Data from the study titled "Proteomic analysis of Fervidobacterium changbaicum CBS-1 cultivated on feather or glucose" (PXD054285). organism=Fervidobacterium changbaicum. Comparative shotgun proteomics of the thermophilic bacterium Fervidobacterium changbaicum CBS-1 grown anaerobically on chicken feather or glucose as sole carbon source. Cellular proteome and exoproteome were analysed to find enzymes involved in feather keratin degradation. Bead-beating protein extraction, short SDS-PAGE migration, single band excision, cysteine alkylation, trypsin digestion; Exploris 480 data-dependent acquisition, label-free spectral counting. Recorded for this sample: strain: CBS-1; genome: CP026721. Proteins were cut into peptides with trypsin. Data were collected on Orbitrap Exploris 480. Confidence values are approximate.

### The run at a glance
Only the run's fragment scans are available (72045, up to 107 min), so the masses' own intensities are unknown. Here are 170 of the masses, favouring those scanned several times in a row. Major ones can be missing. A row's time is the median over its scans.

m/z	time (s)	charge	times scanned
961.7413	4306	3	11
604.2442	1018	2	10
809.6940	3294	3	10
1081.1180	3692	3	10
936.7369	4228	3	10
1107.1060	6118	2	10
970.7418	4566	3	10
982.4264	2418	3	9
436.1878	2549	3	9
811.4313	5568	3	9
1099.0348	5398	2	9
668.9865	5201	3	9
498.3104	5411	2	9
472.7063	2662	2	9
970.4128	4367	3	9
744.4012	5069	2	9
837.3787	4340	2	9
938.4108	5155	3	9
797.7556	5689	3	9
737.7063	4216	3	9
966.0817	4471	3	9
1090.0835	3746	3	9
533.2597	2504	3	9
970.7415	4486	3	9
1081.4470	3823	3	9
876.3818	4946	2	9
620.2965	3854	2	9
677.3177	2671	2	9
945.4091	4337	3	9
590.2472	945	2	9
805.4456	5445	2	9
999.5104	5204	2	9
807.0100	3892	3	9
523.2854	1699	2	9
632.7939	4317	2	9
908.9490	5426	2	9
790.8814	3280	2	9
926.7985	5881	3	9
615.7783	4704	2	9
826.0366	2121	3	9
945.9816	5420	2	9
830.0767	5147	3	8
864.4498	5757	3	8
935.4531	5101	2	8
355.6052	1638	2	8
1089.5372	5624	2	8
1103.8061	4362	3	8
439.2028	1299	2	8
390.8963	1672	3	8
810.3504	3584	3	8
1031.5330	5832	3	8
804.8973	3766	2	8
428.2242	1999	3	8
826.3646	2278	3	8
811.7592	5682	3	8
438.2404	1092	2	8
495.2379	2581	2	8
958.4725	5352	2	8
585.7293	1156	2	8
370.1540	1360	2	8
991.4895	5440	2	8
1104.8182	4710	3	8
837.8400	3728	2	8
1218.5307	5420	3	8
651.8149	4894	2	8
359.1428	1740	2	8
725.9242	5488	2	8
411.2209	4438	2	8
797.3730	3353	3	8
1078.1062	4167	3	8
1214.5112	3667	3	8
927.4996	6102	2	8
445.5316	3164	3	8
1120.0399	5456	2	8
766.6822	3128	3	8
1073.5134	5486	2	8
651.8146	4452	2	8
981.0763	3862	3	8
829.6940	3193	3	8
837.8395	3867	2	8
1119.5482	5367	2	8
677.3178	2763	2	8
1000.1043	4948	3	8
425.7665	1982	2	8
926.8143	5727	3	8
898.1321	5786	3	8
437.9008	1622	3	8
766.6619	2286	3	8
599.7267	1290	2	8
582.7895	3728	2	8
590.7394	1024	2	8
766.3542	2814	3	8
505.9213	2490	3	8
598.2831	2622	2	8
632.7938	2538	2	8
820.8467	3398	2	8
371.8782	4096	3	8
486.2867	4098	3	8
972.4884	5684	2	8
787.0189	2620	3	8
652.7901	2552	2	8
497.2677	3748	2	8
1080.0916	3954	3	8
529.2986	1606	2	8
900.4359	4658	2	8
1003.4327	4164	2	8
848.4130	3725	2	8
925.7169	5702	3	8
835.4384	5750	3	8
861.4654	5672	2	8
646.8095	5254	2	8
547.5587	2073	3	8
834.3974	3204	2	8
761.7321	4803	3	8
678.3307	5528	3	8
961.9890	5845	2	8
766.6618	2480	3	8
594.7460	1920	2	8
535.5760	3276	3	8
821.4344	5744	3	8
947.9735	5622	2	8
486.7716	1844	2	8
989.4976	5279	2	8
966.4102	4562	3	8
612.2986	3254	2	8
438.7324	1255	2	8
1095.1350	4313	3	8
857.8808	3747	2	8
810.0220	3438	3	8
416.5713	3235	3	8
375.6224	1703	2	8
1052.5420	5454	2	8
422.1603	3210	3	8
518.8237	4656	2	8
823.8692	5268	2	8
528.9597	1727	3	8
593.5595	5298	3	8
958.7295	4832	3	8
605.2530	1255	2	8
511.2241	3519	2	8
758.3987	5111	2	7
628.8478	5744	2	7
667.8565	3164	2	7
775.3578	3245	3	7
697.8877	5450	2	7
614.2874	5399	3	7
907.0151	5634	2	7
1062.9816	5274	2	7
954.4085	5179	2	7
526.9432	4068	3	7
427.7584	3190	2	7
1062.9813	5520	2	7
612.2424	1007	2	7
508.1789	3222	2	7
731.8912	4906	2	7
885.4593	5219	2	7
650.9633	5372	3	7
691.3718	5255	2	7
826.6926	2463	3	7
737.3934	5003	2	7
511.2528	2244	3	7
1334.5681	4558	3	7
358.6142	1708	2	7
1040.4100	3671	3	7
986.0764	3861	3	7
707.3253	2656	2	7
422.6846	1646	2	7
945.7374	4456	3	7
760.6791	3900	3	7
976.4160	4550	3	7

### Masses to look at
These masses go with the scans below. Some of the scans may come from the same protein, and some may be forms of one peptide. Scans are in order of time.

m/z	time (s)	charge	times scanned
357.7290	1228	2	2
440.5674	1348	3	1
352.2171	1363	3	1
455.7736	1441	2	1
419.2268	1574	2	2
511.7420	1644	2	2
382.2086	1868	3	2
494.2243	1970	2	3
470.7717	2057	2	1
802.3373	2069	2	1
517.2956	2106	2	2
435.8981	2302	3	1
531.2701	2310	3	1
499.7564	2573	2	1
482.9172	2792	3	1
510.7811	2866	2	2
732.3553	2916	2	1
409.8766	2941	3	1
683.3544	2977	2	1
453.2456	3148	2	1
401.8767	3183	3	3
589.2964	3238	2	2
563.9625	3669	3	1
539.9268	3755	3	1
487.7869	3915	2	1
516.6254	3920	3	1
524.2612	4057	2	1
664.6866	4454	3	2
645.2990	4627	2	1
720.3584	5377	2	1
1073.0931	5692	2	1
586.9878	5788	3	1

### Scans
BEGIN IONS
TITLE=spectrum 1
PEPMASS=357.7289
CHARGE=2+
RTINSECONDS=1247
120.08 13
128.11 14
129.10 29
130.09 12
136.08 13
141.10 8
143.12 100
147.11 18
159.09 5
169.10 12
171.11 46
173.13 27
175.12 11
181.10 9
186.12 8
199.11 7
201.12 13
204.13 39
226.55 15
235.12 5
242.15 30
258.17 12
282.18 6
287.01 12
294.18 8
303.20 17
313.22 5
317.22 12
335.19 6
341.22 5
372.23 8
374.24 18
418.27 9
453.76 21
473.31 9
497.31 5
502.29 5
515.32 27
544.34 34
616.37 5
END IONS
Best match: AVAVAVGK
Posterior probability: 0.95
Source protein: Ferredoxin (CBS1_01760, A0ABX5QQ45)
Annotation: [(143.12, "a2+"), (171.11, "b2+"), (204.13, "y2+"), (544.34, "y6+"), (242.15, "b3+"), (129.10, "y1-H2O+"), (147.11, "y1+"), (374.24, "y4+"), (303.20, "y3+"), (130.09, "y1-NH3+"), (473.31, "y5+"), (186.12, "y2-H2O+"), (341.22, "b4+"), (313.22, "a4+")]

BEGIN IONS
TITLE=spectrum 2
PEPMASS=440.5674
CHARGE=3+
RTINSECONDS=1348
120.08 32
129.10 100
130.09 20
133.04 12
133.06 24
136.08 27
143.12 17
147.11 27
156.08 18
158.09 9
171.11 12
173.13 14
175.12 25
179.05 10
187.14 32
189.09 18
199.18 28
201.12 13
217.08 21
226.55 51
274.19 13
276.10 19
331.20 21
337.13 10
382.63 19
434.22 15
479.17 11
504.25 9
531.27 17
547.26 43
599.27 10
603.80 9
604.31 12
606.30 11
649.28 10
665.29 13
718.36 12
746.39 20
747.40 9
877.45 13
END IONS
Best match: ILSEMGKTEPSK
Posterior probability: 0.90
Source protein: Ferredoxin (CBS1_01760, A0ABX5QQ45)
Annotation: [(129.10, "y1-H2O+"), (547.26, "y10++"), (199.18, "a2+"), (147.11, "y1+"), (331.20, "y3+"), (130.09, "y1-NH3+"), (877.45, "y8+"), (604.31, "y11++ M+1"), (603.80, "y11++")]

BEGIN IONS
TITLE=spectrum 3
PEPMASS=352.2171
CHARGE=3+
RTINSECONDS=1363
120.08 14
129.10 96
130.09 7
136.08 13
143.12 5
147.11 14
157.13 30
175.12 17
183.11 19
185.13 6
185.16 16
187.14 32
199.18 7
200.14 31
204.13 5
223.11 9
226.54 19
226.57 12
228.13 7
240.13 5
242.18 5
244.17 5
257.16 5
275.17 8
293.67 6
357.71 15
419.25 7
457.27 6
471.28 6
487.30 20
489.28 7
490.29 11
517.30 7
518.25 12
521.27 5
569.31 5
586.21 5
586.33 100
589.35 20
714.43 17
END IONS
Best match: LNIKPSQVR
Posterior probability: 0.99
Source protein: Redox-sensing transcriptional repressor Rex (rex, A0ABX5QQ72)
Annotation: [(586.33, "y5+"), (200.14, "a2+"), (714.43, "y6+"), (175.12, "y1+"), (357.71, "y6++"), (275.17, "b5-NH3++"), (228.13, "b2+"), (489.28, "y4+"), (471.28, "y8++"), (293.67, "y5++"), (257.16, "y2-NH3+"), (569.31, "y5-NH3+")]

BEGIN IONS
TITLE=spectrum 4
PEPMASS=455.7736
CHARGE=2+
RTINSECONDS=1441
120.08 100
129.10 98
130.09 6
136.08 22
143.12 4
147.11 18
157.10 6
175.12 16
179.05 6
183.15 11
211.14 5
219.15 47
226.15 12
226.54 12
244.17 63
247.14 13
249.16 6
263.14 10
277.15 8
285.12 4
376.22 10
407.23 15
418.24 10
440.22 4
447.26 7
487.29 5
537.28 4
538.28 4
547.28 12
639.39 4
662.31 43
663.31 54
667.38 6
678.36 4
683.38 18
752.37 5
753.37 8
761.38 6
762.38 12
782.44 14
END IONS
Best match: KVYLYPK
Posterior probability: 0.99
Source protein: Ferredoxin (CBS1_01760, A0ABX5QQ45)
Annotation: [(129.10, "y1-H2O+"), (244.17, "y2+"), (136.08, "immonium Y"), (683.38, "y5+"), (147.11, "y1+"), (407.23, "y3+"), (782.44, "y6+"), (226.15, "y2-H2O+"), (376.22, "internal-VYL"), (447.26, "precursor-NH3++"), (130.09, "y1-NH3+"), (667.38, "b5+"), (211.14, "b2-NH3+"), (487.29, "b4-NH3+"), (440.22, "internal-YLY"), (639.39, "a5+")]

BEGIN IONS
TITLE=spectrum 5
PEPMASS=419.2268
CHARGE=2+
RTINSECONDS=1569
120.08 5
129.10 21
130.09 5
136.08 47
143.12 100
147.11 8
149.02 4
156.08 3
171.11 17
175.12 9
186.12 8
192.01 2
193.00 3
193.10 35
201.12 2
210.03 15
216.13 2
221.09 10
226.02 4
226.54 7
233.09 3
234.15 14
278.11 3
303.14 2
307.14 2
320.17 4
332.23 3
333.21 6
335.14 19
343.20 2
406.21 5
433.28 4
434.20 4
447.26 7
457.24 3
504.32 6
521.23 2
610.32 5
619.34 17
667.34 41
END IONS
Best match: GLGYNVSK
Posterior probability: 0.99
Source protein: Redox-sensing transcriptional repressor Rex (rex, A0ABX5QQ72)
Annotation: [(143.12, "a2+"), (136.08, "immonium Y"), (667.34, "y6+"), (193.10, "internal-GY-CO"), (129.10, "y1-H2O+"), (335.14, "internal-GYN"), (171.11, "b2+"), (234.15, "y2+"), (221.09, "internal-GY"), (147.11, "y1+"), (447.26, "y4+"), (333.21, "y3+"), (610.32, "y5+"), (130.09, "y1-NH3+"), (434.20, "internal-GYNV"), (278.11, "internal-YN"), (216.13, "y2-H2O+")]

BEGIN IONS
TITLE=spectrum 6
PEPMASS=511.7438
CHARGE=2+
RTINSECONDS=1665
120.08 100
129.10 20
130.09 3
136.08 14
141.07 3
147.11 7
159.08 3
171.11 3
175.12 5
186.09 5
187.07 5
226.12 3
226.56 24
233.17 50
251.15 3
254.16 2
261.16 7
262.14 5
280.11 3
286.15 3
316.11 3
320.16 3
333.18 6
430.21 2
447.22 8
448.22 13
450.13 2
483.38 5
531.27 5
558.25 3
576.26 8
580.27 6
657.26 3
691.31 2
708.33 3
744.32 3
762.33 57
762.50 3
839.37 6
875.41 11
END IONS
Best match: FLGEENADK
Posterior probability: 0.99
Source protein: Ferredoxin (CBS1_01760, A0ABX5QQ45)
Annotation: [(120.08, "immonium F"), (762.33, "y7+"), (233.17, "a2+"), (129.10, "y1-H2O+"), (875.41, "y8+"), (576.26, "b5+"), (447.22, "b4+"), (261.16, "b2+"), (147.11, "y1+"), (333.18, "y3+"), (262.14, "y2+"), (187.07, "internal-GE"), (186.09, "internal-NA"), (130.09, "y1-NH3+"), (558.25, "b5-H2O+"), (316.11, "internal-GEE"), (159.08, "internal-GE-CO"), (744.32, "b7-NH3+"), (171.11, "internal-LG")]

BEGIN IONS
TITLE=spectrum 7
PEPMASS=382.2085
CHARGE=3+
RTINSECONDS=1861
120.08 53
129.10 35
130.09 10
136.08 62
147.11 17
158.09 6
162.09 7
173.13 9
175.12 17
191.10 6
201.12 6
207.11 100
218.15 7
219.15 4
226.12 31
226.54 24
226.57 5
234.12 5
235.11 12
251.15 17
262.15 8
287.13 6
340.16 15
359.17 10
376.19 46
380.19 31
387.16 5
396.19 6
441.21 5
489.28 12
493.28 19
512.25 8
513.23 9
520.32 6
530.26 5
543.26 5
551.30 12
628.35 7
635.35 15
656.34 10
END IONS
Best match: IHELYINSR
Posterior probability: 0.99
Source protein: Ferredoxin (CBS1_01760, A0ABX5QQ45)
Annotation: [(136.08, "immonium Y"), (376.19, "y3+"), (380.19, "b3+"), (493.28, "b4+"), (175.12, "y1+"), (251.15, "b2+"), (489.28, "y4+"), (656.34, "b5+"), (359.17, "y3-NH3+"), (262.15, "y2+"), (628.35, "a5+"), (158.09, "y1-NH3+"), (543.26, "internal-HELY")]

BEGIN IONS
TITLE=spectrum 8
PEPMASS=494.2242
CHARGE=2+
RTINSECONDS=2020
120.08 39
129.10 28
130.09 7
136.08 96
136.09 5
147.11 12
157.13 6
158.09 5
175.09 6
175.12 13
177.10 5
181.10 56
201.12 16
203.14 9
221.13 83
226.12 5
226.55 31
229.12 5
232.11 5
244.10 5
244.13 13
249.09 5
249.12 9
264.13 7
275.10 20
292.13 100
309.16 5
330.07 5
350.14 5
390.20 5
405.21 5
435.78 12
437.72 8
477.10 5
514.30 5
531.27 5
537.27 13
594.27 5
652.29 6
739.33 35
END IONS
Best match: TFSDFNEK
Posterior probability: 0.99
Source protein: Ferredoxin (CBS1_01760, A0ABX5QQ45)
Annotation: [(221.13, "a2+"), (120.08, "immonium F"), (739.33, "y6+"), (129.10, "y1-H2O+"), (537.27, "y4+"), (147.11, "y1+"), (249.12, "b2+"), (130.09, "y1-NH3+"), (652.29, "y5+"), (350.14, "internal-FSD"), (390.20, "y3+")]

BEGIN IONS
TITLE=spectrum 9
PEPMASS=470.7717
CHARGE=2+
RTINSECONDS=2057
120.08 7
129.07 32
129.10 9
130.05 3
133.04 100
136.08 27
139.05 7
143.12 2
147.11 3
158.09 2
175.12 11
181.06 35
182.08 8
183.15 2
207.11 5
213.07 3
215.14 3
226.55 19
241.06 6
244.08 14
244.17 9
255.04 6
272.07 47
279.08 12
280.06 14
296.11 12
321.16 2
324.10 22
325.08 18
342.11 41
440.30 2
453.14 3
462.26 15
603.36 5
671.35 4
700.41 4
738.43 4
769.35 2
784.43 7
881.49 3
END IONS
Best match: RLGLYYR
Posterior probability: 0.90
Source protein: Redox-sensing transcriptional repressor Rex (rex, A0ABX5QQ72)
Annotation: [(136.08, "immonium Y"), (462.26, "precursor-NH3++"), (175.12, "y1+"), (784.43, "y6+"), (603.36, "b5+"), (671.35, "y5+"), (158.09, "y1-NH3+"), (440.30, "b4+"), (321.16, "y2-NH3+")]

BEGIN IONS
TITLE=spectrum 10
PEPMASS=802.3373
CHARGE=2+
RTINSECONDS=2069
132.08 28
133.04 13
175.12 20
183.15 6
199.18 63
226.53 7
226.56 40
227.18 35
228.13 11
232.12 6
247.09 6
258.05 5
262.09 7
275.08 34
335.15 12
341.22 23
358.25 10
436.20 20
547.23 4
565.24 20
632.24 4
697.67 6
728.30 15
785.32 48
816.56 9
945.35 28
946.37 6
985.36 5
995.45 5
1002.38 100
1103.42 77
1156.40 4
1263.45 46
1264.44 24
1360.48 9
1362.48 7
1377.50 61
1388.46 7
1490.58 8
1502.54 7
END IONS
Best match: ILNC(cam)TGC(cam)GYETC(cam)R
Posterior probability: 0.99
Source protein: Ferredoxin (CBS1_01760, A0ABX5QQ45)
Annotation: [(1002.38, "y8+"), (1103.42, "y9+"), (199.18, "a2+"), (1377.50, "y11+"), (785.32, "y6+"), (1263.45, "y10+"), (227.18, "b2+"), (275.08, "internal-NC(cam)"), (945.35, "y7+"), (341.22, "b3+"), (175.12, "y1+"), (565.24, "y4+"), (436.20, "y3+"), (728.30, "y5+"), (133.04, "immonium C(cam)"), (335.15, "y2+"), (228.13, "internal-LN"), (1360.48, "y11-NH3+"), (1490.58, "y12+"), (262.09, "internal-C(cam)T"), (247.09, "internal-NC(cam)-CO"), (985.36, "y8-NH3+"), (547.23, "y4-H2O+")]

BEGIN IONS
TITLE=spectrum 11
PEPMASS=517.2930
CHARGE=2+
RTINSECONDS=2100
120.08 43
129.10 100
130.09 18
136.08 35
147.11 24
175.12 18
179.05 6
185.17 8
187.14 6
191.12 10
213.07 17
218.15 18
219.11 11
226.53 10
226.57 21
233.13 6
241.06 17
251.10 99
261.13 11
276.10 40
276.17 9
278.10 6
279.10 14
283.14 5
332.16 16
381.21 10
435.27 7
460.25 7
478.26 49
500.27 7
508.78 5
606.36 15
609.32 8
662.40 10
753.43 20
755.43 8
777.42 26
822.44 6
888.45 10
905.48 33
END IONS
Best match: KQDNILFR
Posterior probability: 0.90
Source protein: Ferredoxin (CBS1_01760, A0ABX5QQ45)
Annotation: [(120.08, "immonium F"), (905.48, "y7+"), (777.42, "y6+"), (175.12, "y1+"), (662.40, "y5+"), (888.45, "y7-NH3+"), (435.27, "y3+"), (508.78, "precursor-NH3++")]

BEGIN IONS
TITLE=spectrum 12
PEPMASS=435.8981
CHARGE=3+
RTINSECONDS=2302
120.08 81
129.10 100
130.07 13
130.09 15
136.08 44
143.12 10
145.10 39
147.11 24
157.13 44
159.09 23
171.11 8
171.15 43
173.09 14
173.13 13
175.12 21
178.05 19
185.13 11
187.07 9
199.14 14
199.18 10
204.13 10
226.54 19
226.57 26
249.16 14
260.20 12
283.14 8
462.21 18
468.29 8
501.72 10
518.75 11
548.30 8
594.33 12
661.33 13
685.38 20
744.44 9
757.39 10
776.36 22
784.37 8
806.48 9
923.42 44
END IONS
Best match: VVAIFDNDREK
Posterior probability: 0.99
Source protein: Redox-sensing transcriptional repressor Rex (rex, A0ABX5QQ72)
Annotation: [(129.10, "y1-H2O+"), (120.08, "immonium F"), (923.42, "y7+"), (171.15, "a2+"), (147.11, "y1+"), (776.36, "y6+"), (462.21, "y7++"), (130.09, "y1-NH3+"), (199.14, "b2+"), (661.33, "y5+"), (518.75, "y8++")]

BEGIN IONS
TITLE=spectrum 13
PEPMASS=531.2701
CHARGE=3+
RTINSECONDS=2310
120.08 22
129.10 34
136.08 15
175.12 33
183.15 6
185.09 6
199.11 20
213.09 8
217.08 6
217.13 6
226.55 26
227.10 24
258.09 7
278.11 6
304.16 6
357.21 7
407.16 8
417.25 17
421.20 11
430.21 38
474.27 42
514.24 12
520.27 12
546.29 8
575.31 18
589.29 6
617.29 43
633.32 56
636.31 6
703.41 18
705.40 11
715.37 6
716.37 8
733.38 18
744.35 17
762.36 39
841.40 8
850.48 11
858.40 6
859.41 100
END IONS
Best match: KVEYNVPESEIER
Posterior probability: 0.99
Source protein: Ferredoxin (CBS1_01760, A0ABX5QQ45)
Annotation: [(859.41, "y7+"), (633.32, "y5+"), (617.29, "b5-NH3+"), (762.36, "y6+"), (430.21, "y7++"), (175.12, "y1+"), (227.10, "internal-PE"), (199.11, "internal-PE-CO"), (733.38, "b6+"), (744.35, "y6-H2O+"), (417.25, "y3+"), (136.08, "immonium Y"), (520.27, "b4+"), (421.20, "y7-H2O++"), (705.40, "a6+"), (546.29, "y4+"), (407.16, "internal-EYN"), (841.40, "y7-H2O+"), (716.37, "b6-NH3+"), (357.21, "b3+"), (278.11, "internal-YN"), (304.16, "y2+"), (217.08, "internal-ES"), (636.31, "b11-NH3++"), (715.37, "b6-H2O+")]

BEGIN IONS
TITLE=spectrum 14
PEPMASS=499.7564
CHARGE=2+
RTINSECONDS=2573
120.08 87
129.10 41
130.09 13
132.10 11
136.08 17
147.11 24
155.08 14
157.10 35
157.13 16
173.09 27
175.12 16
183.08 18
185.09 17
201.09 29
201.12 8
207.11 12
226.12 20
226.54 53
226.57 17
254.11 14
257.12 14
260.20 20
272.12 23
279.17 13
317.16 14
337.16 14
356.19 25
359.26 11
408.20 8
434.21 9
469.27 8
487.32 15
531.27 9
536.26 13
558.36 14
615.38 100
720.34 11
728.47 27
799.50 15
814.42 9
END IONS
Best match: SPAGAHAQFL
Posterior probability: 0.35
Other possibilities: none of these - 0.65
Source protein: Ferredoxin (CBS1_01760, A0ABX5QQ45), if the peptide is right
Annotation: [(120.08, "immonium F"), (157.10, "a2+"), (226.12, "internal-PAG"), (185.09, "b2+"), (337.16, "internal-HAQ"), (279.17, "y2+"), (132.10, "y1+"), (720.34, "b8+"), (434.21, "b9++"), (814.42, "y8+"), (408.20, "internal-AHAQ")]

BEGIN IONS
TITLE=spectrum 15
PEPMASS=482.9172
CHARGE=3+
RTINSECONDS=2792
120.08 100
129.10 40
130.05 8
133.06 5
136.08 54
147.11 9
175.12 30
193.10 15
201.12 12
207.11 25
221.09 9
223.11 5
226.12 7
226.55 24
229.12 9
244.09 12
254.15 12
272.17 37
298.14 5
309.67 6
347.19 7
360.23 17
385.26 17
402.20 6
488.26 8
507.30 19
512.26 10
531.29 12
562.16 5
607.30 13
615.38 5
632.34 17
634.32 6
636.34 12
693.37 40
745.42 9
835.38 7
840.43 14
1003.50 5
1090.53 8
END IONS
Best match: KDLSYFGEFGKR
Posterior probability: 0.99
Source protein: Redox-sensing transcriptional repressor Rex (rex, A0ABX5QQ72)
Annotation: [(120.08, "immonium F"), (136.08, "immonium Y"), (693.37, "y6+"), (175.12, "y1+"), (507.30, "y4+"), (360.23, "y3+"), (840.43, "y7+"), (607.30, "b5+"), (201.12, "internal-LS"), (636.34, "y5+"), (254.15, "y4++"), (229.12, "internal-DL"), (1090.53, "y9+"), (347.19, "y6++"), (226.12, "b2-H2O+"), (309.67, "y5-H2O++"), (1003.50, "y8+")]

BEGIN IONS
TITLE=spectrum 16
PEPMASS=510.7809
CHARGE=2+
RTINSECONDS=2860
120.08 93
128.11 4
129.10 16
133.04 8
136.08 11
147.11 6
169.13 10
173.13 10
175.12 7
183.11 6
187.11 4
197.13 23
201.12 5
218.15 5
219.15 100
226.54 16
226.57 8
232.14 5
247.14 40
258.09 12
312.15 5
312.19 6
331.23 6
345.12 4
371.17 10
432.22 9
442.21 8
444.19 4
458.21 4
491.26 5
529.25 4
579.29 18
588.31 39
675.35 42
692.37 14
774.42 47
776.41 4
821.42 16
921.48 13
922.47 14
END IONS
Best match: VFVSPC(cam)IAK
Posterior probability: 0.99
Source protein: Ferredoxin (CBS1_01760, A0ABX5QQ45)
Annotation: [(219.15, "a2+"), (120.08, "immonium F"), (774.42, "y7+"), (675.35, "y6+"), (247.14, "b2+"), (588.31, "y5+"), (129.10, "y1-H2O+"), (921.48, "y8+"), (258.09, "internal-PC(cam)"), (371.17, "internal-PC(cam)I"), (442.21, "internal-PC(cam)IA"), (133.04, "immonium C(cam)"), (331.23, "y3+"), (147.11, "y1+"), (491.26, "y4+"), (201.12, "y2-NH3+"), (218.15, "y2+"), (458.21, "internal-SPC(cam)I"), (444.19, "internal-VSPC(cam)"), (187.11, "internal-VS"), (345.12, "internal-SPC(cam)")]
Likely co-fragmented peptide: VTELFAEGR/2 at m/z 511.27, with y1+ 175.12, y2+ 232.14, y4+ 432.22, y5+ 579.29, y6+ 692.37, y7+ 821.42

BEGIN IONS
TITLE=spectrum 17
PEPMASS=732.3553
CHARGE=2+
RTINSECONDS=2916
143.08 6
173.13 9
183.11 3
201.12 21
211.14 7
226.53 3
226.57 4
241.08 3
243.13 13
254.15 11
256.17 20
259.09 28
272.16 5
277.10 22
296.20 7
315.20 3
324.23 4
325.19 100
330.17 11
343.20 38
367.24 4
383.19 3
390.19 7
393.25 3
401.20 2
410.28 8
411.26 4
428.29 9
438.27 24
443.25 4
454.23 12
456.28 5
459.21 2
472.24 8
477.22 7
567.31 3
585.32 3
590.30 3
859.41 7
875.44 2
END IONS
Best match: VEYNVPESEIER
Posterior probability: 0.60
Other possibilities: none of these - 0.40
Source protein: Ferredoxin (CBS1_01760, A0ABX5QQ45), if the peptide is right
Annotation: [(201.12, "a2+"), (859.41, "y7+")]

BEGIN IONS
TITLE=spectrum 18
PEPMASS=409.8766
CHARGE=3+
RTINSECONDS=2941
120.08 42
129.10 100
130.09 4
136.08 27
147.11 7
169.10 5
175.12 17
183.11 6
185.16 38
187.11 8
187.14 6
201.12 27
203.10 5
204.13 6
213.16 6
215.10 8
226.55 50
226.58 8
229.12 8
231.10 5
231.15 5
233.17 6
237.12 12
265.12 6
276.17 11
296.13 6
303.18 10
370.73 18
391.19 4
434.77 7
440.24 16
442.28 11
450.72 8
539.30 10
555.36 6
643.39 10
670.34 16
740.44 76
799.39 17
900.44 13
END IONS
Best match: VDLTEMVHQR
Posterior probability: 0.99
Source protein: Ferredoxin (CBS1_01760, A0ABX5QQ45)
Annotation: [(799.39, "y6+"), (175.12, "y1+"), (440.24, "y3+"), (670.34, "y5+"), (900.44, "y7+"), (303.18, "y2+"), (539.30, "y4+"), (215.10, "b2+"), (450.72, "y7++"), (187.11, "a2+"), (391.19, "y6-H2O++")]

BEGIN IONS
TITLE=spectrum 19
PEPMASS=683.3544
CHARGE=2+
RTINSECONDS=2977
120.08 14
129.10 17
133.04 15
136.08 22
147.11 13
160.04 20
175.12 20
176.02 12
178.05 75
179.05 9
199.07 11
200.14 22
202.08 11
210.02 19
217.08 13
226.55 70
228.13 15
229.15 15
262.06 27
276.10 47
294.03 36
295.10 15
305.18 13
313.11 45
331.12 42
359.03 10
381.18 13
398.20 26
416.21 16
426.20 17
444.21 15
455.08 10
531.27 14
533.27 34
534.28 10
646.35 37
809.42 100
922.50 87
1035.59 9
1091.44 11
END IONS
Best match: ESNILYINNSAK
Posterior probability: 0.99
Source protein: Ferredoxin (CBS1_01760, A0ABX5QQ45)
Annotation: [(809.42, "y7+"), (922.50, "y8+"), (313.11, "b3-H2O+"), (331.12, "b3+"), (646.35, "y6+"), (533.27, "y5+"), (200.14, "y2-H2O+"), (136.08, "immonium Y"), (426.20, "b4-H2O+"), (129.10, "y1-H2O+"), (416.21, "a4+"), (228.13, "internal-NI"), (444.21, "b4+"), (305.18, "y3+"), (147.11, "y1+"), (217.08, "b2+"), (199.07, "b2-H2O+"), (202.08, "internal-SN"), (1035.59, "y9+")]

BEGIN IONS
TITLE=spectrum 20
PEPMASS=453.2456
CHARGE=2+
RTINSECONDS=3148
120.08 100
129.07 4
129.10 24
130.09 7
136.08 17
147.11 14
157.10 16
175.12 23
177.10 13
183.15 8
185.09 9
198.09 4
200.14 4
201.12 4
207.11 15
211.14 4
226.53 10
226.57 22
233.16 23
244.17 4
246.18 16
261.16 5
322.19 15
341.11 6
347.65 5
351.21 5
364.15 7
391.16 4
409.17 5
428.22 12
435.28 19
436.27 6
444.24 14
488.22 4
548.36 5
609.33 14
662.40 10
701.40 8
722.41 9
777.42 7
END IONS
Against scan 11, this peptide measures about 128.09 Da lighter. The peaks in common include that scan's y1+, y3+, y5+ and y6+.
Best match: QDNILFR
Posterior probability: 0.99
Source protein: Ferredoxin (CBS1_01760, A0ABX5QQ45)
Annotation: [(120.08, "immonium F"), (175.12, "y1+"), (435.28, "y3+"), (322.19, "y2+"), (444.24, "precursor-H2O++"), (662.40, "y5+"), (777.42, "y6+"), (341.11, "b3-NH3+"), (548.36, "y4+")]

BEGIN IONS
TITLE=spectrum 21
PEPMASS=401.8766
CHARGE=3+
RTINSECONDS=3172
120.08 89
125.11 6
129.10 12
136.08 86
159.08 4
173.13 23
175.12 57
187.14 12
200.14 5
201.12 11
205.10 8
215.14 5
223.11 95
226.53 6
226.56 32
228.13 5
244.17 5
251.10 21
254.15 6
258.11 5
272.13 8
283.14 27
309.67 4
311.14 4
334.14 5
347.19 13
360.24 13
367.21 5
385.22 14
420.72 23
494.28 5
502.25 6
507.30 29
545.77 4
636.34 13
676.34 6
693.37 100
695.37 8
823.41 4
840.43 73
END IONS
Against scan 15, the neutral mass is about 243.12 Da lighter. Recurring here: scan 15's y1+, y3+, y4+, y4++, y5+, y6+, y6++ and y7+.
Best match: LSYFGEFGKR
Posterior probability: 0.99
Source protein: Redox-sensing transcriptional repressor Rex (rex, A0ABX5QQ72)
Annotation: [(693.37, "y6+"), (223.11, "internal-SY-CO"), (120.08, "immonium F"), (136.08, "immonium Y"), (840.43, "y7+"), (175.12, "y1+"), (507.30, "y4+"), (283.14, "internal-YF-CO"), (420.72, "y7++"), (173.13, "a2+"), (251.10, "internal-SY"), (347.19, "y6++"), (360.24, "y3+"), (636.34, "y5+"), (201.12, "b2+"), (205.10, "internal-FG"), (502.25, "y8++"), (254.15, "y4++"), (676.34, "y6-NH3+"), (334.14, "internal-FGE"), (545.77, "y9++"), (309.67, "y5-H2O++"), (311.14, "internal-YF"), (823.41, "y7-NH3+")]

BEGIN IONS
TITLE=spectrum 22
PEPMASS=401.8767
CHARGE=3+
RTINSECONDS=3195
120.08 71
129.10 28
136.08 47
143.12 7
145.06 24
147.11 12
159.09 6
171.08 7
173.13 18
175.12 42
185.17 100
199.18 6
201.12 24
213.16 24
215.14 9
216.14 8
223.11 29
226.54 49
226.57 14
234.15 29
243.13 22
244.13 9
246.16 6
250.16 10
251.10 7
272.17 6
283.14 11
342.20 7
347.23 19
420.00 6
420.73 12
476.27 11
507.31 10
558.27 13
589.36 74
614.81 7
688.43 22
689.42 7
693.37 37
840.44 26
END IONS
Same precursor as scan 21 and at about the same time. The peaks in common include that scan's b2+, y1+, y4+, y6+, y7+ and y7++.
Best match: LSYFGEFGKR
Posterior probability: 0.99
Source protein: Redox-sensing transcriptional repressor Rex (rex, A0ABX5QQ72)
Annotation: [(120.08, "immonium F"), (136.08, "immonium Y"), (175.12, "y1+"), (693.37, "y6+"), (840.44, "y7+"), (201.12, "b2+"), (173.13, "a2+"), (420.73, "y7++"), (507.31, "y4+")]

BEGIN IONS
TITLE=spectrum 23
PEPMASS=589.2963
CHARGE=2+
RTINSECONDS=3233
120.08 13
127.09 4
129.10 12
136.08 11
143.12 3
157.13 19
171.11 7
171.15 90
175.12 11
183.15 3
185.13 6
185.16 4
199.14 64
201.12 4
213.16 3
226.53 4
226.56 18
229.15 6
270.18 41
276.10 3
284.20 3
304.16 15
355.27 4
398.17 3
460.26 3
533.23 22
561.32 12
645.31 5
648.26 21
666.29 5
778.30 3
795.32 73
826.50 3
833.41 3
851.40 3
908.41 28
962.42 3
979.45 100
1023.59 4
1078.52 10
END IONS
Compared with scan 12, the neutral mass is about 128.09 Da lighter. Shared peaks include that scan's b2+. Shifted by that mass, divided by the ion's charge: scan 12's y5+ to 533.23 (y4+ here), y6+ to 648.26 (y5+ here), y7+ to 795.32 (y6+ here), y7++ to 398.17 (y6++ here).
Best match: VVAIFDNDRE
Posterior probability: 0.99
Source protein: Redox-sensing transcriptional repressor Rex (rex, A0ABX5QQ72)
Annotation: [(979.45, "y8+"), (171.15, "a2+"), (795.32, "y6+"), (199.14, "b2+"), (270.18, "b3+"), (908.41, "y7+"), (533.23, "y4+"), (648.26, "y5+"), (157.13, "internal-AI-CO"), (304.16, "y2+"), (120.08, "immonium F"), (1078.52, "y9+"), (171.11, "internal-VA"), (185.13, "internal-AI"), (284.20, "internal-VAI"), (778.30, "y6-NH3+"), (143.12, "internal-VA-CO"), (962.42, "y8-NH3+"), (398.17, "y6++")]

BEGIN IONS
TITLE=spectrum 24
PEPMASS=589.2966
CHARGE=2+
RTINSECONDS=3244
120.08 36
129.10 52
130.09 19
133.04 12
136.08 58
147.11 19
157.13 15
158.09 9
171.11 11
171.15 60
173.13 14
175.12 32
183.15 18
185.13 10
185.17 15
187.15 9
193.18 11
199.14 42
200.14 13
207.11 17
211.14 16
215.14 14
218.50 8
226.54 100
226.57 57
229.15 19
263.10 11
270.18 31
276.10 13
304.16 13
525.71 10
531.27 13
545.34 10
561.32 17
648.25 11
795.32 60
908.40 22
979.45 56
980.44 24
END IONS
Same precursor as scan 23 and at about the same time. Shared peaks include that scan's b2+, b3+, y2+, y5+, y6+, y7+ and y8+.
Best match: VVAIFDNDRE
Posterior probability: 0.99
Source protein: Redox-sensing transcriptional repressor Rex (rex, A0ABX5QQ72)
Annotation: [(171.15, "a2+"), (795.32, "y6+"), (979.45, "y8+"), (199.14, "b2+"), (120.08, "immonium F"), (270.18, "b3+"), (908.40, "y7+"), (304.16, "y2+"), (648.25, "y5+")]

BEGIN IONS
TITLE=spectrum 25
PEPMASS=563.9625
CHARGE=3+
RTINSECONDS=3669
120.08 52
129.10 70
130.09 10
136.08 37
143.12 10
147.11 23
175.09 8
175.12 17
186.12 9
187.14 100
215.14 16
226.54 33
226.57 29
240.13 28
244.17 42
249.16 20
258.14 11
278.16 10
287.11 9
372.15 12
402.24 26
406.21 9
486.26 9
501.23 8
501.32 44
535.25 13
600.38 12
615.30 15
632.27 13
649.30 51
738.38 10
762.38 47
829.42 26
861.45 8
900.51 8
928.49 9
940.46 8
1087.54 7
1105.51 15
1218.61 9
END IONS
Best match: TIEKIDEVLNEQMK
Posterior probability: 0.99
Source protein: Ferredoxin (CBS1_01760, A0ABX5QQ45)
Annotation: [(187.14, "a2+"), (129.10, "y1-H2O+"), (649.30, "y5+"), (762.38, "y6+"), (240.13, "internal-EK-H2O"), (829.42, "b7+"), (147.11, "y1+"), (215.14, "b2+"), (1105.51, "y9+"), (632.27, "y5-NH3+"), (535.25, "y4+"), (372.15, "internal-NEQ"), (258.14, "internal-EK"), (738.38, "y12++"), (278.16, "y2+"), (130.09, "y1-NH3+"), (928.49, "b8+"), (1218.61, "y10+"), (406.21, "y3+"), (486.26, "internal-EKID"), (861.45, "y7+")]

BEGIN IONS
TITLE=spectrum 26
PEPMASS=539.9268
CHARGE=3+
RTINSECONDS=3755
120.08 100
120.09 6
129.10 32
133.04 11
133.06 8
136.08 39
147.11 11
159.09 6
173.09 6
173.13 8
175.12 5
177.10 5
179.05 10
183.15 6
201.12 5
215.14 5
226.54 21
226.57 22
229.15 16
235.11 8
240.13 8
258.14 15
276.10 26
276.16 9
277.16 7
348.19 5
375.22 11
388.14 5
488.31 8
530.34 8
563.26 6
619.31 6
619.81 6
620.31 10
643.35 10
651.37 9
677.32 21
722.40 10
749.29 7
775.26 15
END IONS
Best match: AEKEMC(cam)FAYLVEK
Posterior probability: 0.99
Source protein: Ferredoxin (CBS1_01760, A0ABX5QQ45)
Annotation: [(120.08, "immonium F"), (136.08, "immonium Y"), (129.10, "y1-H2O+"), (258.14, "y2-H2O+"), (375.22, "y3+"), (133.04, "immonium C(cam)"), (147.11, "y1+"), (722.40, "y6+"), (651.37, "y5+"), (276.16, "y2+"), (488.31, "y4+"), (235.11, "internal-AY"), (749.29, "b6+"), (277.16, "internal-YL"), (173.09, "a2+"), (348.19, "internal-AYL")]

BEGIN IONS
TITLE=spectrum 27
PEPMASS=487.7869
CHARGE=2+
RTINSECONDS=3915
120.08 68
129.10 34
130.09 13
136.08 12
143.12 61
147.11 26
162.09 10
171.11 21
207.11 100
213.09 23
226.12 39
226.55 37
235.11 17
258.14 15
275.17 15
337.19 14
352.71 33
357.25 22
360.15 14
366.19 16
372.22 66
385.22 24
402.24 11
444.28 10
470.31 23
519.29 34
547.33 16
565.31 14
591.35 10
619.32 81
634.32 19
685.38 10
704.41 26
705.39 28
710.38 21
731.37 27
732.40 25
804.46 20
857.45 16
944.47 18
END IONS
Best match: GIVNFSPIK
Posterior probability: 0.99
Source protein: Redox-sensing transcriptional repressor Rex (rex, A0ABX5QQ72)
Annotation: [(120.08, "immonium F"), (143.12, "a2+"), (129.10, "y1-H2O+"), (705.39, "y6+"), (147.11, "y1+"), (357.25, "y3+"), (171.11, "b2+"), (804.46, "y7+"), (130.09, "y1-NH3+"), (444.28, "y4+"), (591.35, "y5+")]
Likely co-fragmented peptide: SFIRDIPDFPQK/3 at m/z 488.26, with b2+ 235.11, y2+ 275.17, y3+ 372.22, y4+ 519.29, b5+ 619.32, y5+ 634.32, y6+ 731.37

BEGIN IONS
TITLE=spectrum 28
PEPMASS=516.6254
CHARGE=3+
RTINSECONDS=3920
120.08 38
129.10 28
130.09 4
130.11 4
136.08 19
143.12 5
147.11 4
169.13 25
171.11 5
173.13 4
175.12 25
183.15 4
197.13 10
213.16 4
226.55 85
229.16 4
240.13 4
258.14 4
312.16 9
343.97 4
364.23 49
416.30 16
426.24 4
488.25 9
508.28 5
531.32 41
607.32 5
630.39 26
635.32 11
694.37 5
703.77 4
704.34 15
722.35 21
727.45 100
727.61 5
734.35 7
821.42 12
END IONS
Best match: KLDMFSVPVDLKR
Posterior probability: 0.99
Source protein: Ferredoxin (CBS1_01760, A0ABX5QQ45)
Annotation: [(727.45, "y6+"), (364.23, "y6++"), (531.32, "y4+"), (120.08, "immonium F"), (630.39, "y5+"), (169.13, "internal-VP-CO"), (175.12, "y1+"), (722.35, "b6+"), (416.30, "y3+"), (704.34, "b6-H2O+"), (821.42, "b7+"), (635.32, "b5+"), (197.13, "internal-VP"), (488.25, "b4+")]

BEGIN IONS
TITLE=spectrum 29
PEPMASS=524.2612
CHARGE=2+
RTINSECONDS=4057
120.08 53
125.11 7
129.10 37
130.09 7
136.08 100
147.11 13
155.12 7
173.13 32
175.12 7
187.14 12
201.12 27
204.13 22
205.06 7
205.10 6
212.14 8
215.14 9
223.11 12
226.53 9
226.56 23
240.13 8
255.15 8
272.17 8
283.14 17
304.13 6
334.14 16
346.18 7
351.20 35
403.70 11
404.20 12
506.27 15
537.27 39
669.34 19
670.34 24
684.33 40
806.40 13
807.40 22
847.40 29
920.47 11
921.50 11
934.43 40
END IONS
Compared with scan 21, the neutral mass is about 156.10 Da lighter. Recurring here: scan 21's b2+. Shifted by that mass: scan 21's y3+ to 204.13 (y2+ here), y4+ to 351.20 (y3+ here), y6+ to 537.27 (y5+ here), y7+ to 684.33 (y6+ here).
Best match: LSYFGEFGK
Posterior probability: 0.99
Source protein: Redox-sensing transcriptional repressor Rex (rex, A0ABX5QQ72)
Annotation: [(136.08, "immonium Y"), (120.08, "immonium F"), (684.33, "y6+"), (934.43, "y8+"), (537.27, "y5+"), (129.10, "y1-H2O+"), (351.20, "y3+"), (173.13, "a2+"), (847.40, "y7+"), (201.12, "b2+"), (204.13, "y2+"), (334.14, "internal-FGE"), (147.11, "y1+"), (346.18, "b3-H2O+"), (130.09, "y1-NH3+"), (205.10, "internal-FG")]

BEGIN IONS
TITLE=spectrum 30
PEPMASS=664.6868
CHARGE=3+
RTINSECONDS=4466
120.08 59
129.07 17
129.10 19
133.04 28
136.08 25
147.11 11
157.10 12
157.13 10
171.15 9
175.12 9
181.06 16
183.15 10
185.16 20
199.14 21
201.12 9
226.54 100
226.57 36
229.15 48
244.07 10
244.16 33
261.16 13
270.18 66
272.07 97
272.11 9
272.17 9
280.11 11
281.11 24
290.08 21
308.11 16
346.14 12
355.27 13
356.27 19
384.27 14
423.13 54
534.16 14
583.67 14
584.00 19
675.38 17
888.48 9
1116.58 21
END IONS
Best match: SPAGAHAQFLSHLFGNLPK
Posterior probability: 0.60
Other possibilities: none of these - 0.40
Source protein: Ferredoxin (CBS1_01760, A0ABX5QQ45), if the peptide is right
Annotation: [(120.08, "immonium F"), (244.16, "y2+"), (129.10, "y1-H2O+"), (675.38, "y6+"), (157.10, "a2+"), (147.11, "y1+")]

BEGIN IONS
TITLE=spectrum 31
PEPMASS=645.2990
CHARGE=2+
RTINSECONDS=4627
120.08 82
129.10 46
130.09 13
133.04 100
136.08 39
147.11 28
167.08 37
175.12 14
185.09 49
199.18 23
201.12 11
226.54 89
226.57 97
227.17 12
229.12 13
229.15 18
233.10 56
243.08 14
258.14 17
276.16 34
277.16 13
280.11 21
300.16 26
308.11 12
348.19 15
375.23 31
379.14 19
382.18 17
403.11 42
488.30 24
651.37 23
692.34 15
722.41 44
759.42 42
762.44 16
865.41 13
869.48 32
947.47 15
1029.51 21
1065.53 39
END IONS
Relative to scan 26, the neutral mass is about 328.18 Da lighter. Shared peaks include scan 26's y1+, y2+, y3+, y4+, y5+ and y6+.
Best match: EMC(cam)FAYLVEK
Posterior probability: 0.99
Source protein: Ferredoxin (CBS1_01760, A0ABX5QQ45)
Annotation: [(133.04, "immonium C(cam)"), (120.08, "immonium F"), (233.10, "a2+"), (129.10, "y1-H2O+"), (722.41, "y6+"), (403.11, "b3-H2O+"), (136.08, "immonium Y"), (276.16, "y2+"), (869.48, "y7+"), (375.23, "y3+"), (147.11, "y1+"), (488.30, "y4+"), (651.37, "y5+"), (1029.51, "y8+"), (379.14, "internal-C(cam)FA"), (258.14, "y2-H2O+"), (382.18, "internal-FAY"), (348.19, "internal-AYL"), (243.08, "b2-H2O+"), (130.09, "y1-NH3+")]

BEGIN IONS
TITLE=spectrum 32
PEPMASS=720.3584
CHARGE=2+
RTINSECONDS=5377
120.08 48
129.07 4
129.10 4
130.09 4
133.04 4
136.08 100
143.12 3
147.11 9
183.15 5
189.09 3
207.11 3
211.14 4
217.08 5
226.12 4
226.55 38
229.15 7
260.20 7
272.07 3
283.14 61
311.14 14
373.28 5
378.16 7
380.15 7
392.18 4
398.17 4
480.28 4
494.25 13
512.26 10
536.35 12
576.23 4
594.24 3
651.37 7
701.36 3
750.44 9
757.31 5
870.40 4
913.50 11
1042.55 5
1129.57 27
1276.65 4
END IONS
Best match: YFSEYVDYLIK
Posterior probability: 0.99
Source protein: Ferredoxin (CBS1_01760, A0ABX5QQ45)
Annotation: [(136.08, "immonium Y"), (283.14, "a2+"), (120.08, "immonium F"), (1129.57, "y9+"), (311.14, "b2+"), (536.35, "y4+"), (913.50, "y7+"), (750.44, "y6+"), (147.11, "y1+"), (651.37, "y5+"), (378.16, "internal-YVD"), (380.15, "internal-SEY"), (260.20, "y2+"), (1042.55, "y8+"), (373.28, "y3+"), (217.08, "internal-SE"), (130.09, "y1-NH3+"), (398.17, "b3+"), (392.18, "internal-EYV"), (1276.65, "y10+"), (129.10, "y1-H2O+"), (189.09, "internal-SE-CO")]

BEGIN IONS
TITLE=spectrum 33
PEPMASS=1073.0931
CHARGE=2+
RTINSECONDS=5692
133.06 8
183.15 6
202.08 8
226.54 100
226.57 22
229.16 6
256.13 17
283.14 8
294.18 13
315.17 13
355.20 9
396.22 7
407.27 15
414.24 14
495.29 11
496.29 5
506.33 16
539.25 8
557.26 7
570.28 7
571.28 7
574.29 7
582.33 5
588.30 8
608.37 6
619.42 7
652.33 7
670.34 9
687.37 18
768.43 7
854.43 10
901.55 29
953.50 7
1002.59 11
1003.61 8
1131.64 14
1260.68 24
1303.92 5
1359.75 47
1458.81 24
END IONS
Best match: VSSVSNLVVEETPNAIVIFK
Posterior probability: 0.99
Source protein: Ferredoxin (CBS1_01760, A0ABX5QQ45)
Annotation: [(1359.75, "y12+"), (901.55, "y8+"), (1260.68, "y11+"), (1458.81, "y13+"), (687.37, "b7+"), (256.13, "b3-H2O+"), (506.33, "y4+"), (407.27, "y3+"), (414.24, "internal-VSNL"), (1131.64, "y10+"), (294.18, "y2+"), (315.17, "internal-SNL"), (1002.59, "y9+"), (495.29, "internal-PNAIV"), (670.34, "b7-NH3+"), (355.20, "b4-H2O+"), (202.08, "internal-SN"), (283.14, "internal-PNA"), (396.22, "internal-PNAI"), (557.26, "b6-NH3+"), (574.29, "b6+"), (768.43, "b8-H2O+"), (619.42, "y5+"), (608.37, "internal-PNAIVI")]

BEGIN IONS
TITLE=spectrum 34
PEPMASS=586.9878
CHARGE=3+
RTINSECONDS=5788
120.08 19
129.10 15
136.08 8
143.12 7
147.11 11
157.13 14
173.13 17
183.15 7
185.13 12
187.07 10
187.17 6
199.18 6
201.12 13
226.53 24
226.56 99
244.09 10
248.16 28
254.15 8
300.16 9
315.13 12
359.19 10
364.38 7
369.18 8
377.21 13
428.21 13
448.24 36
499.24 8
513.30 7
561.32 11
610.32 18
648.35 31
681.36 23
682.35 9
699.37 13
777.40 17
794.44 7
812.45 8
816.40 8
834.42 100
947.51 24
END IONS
Best match: LAQDIASLLGESIAETK
Posterior probability: 0.99
Source protein: Ferredoxin (CBS1_01760, A0ABX5QQ45)
Annotation: [(834.42, "y8+"), (448.24, "y4+"), (648.35, "y6+"), (248.16, "y2+"), (947.51, "y9+"), (681.36, "b7-H2O+"), (777.40, "y7+"), (173.13, "internal-SL-CO"), (129.10, "y1-H2O+"), (157.13, "a2+"), (699.37, "b7+"), (201.12, "internal-SL"), (428.21, "b4+"), (377.21, "y3+"), (185.13, "b2+"), (315.13, "internal-AQD"), (561.32, "y5+"), (147.11, "y1+"), (359.19, "y3-H2O+"), (244.09, "internal-QD"), (187.07, "internal-GE"), (300.16, "internal-DIA"), (812.45, "b8+"), (816.40, "y8-H2O+"), (794.44, "b8-H2O+")]

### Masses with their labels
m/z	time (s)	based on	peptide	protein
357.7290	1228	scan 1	AVAVAVGK	Ferredoxin (A0ABX5QQ45)
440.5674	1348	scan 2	ILSEMGKTEPSK	Ferredoxin (A0ABX5QQ45)
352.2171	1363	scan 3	LNIKPSQVR	rex
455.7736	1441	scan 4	KVYLYPK	Ferredoxin (A0ABX5QQ45)
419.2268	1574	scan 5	GLGYNVSK	rex
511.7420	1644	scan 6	FLGEENADK	Ferredoxin (A0ABX5QQ45)
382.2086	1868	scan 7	IHELYINSR	Ferredoxin (A0ABX5QQ45)
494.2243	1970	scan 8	TFSDFNEK	Ferredoxin (A0ABX5QQ45)
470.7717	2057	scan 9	RLGLYYR	rex
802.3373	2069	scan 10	ILNC(cam)TGC(cam)GYETC(cam)R	Ferredoxin (A0ABX5QQ45)
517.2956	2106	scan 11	KQDNILFR	Ferredoxin (A0ABX5QQ45)
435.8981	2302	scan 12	VVAIFDNDREK	rex
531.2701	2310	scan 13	KVEYNVPESEIER	Ferredoxin (A0ABX5QQ45)
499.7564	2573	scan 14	SPAGAHAQFL (only a guess)	Ferredoxin (A0ABX5QQ45), if the peptide is right
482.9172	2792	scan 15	KDLSYFGEFGKR	rex
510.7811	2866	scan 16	VFVSPC(cam)IAK	Ferredoxin (A0ABX5QQ45)
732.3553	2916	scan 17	VEYNVPESEIER (uncertain)	Ferredoxin (A0ABX5QQ45), if the peptide is right
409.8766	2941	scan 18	VDLTEMVHQR	Ferredoxin (A0ABX5QQ45)
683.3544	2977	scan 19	ESNILYINNSAK	Ferredoxin (A0ABX5QQ45)
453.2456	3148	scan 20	QDNILFR	Ferredoxin (A0ABX5QQ45)
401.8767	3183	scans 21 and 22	LSYFGEFGKR	rex
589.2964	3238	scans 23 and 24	VVAIFDNDRE	rex
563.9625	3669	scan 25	TIEKIDEVLNEQMK	Ferredoxin (A0ABX5QQ45)
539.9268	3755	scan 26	AEKEMC(cam)FAYLVEK	Ferredoxin (A0ABX5QQ45)
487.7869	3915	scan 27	GIVNFSPIK	rex
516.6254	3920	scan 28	KLDMFSVPVDLKR	Ferredoxin (A0ABX5QQ45)
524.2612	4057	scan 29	LSYFGEFGK	rex
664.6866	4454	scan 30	SPAGAHAQFLSHLFGNLPK (uncertain)	Ferredoxin (A0ABX5QQ45), if the peptide is right
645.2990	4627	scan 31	EMC(cam)FAYLVEK	Ferredoxin (A0ABX5QQ45)
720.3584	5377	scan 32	YFSEYVDYLIK	Ferredoxin (A0ABX5QQ45)
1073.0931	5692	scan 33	VSSVSNLVVEETPNAIVIFK	Ferredoxin (A0ABX5QQ45)
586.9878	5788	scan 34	LAQDIASLLGESIAETK	Ferredoxin (A0ABX5QQ45)

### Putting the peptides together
- Scans 1, 2, 4, 6, 7, 8, 10, 11, 13, 16, 18, 19, 20, 25, 26, 28, 31, 32, 33 and 34: 20 peptides of Ferredoxin (CBS1_01760, A0ABX5QQ45). These scans cover residues 148-158, 180-188, 284-291, 311-318, 336-348, 354-391, 394-446, 471-486, 501-510, 520-550 and 559-567 of its 567 residues. Scans 14, 17 and 30 may belong here too.
- Scans 3, 5, 9, 12, 15, 21, 22, 23, 24, 27 and 29: 9 peptides of Redox-sensing transcriptional repressor Rex (rex, A0ABX5QQ72). These scans cover residues 10-16, 38-66, 108-118 and 169-177 of its 212 residues.